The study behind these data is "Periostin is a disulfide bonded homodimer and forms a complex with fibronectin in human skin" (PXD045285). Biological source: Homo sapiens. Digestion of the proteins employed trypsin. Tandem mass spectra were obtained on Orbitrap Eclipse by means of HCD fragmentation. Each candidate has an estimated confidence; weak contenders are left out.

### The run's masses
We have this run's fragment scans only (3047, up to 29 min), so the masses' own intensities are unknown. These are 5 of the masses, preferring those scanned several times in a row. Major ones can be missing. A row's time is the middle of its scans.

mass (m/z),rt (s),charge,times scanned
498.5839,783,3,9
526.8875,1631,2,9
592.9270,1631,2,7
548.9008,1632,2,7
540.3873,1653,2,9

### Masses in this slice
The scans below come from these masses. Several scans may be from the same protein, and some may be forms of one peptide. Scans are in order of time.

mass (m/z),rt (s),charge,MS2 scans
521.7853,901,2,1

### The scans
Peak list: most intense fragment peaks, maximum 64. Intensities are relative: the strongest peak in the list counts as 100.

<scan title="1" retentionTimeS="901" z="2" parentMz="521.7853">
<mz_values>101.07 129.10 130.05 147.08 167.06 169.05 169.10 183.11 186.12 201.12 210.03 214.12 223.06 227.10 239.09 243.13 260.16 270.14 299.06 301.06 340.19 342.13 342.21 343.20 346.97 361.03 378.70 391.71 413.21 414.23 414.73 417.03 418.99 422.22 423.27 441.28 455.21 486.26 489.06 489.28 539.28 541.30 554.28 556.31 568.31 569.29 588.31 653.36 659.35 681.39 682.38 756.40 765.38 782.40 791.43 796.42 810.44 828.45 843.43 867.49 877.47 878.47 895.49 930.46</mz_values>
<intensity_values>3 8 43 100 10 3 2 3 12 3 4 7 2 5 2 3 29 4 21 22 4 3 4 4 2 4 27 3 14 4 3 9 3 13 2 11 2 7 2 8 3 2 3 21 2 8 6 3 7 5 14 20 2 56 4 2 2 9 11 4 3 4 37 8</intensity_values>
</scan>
Rank 1: unidentified

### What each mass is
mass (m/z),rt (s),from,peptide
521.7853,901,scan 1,not assigned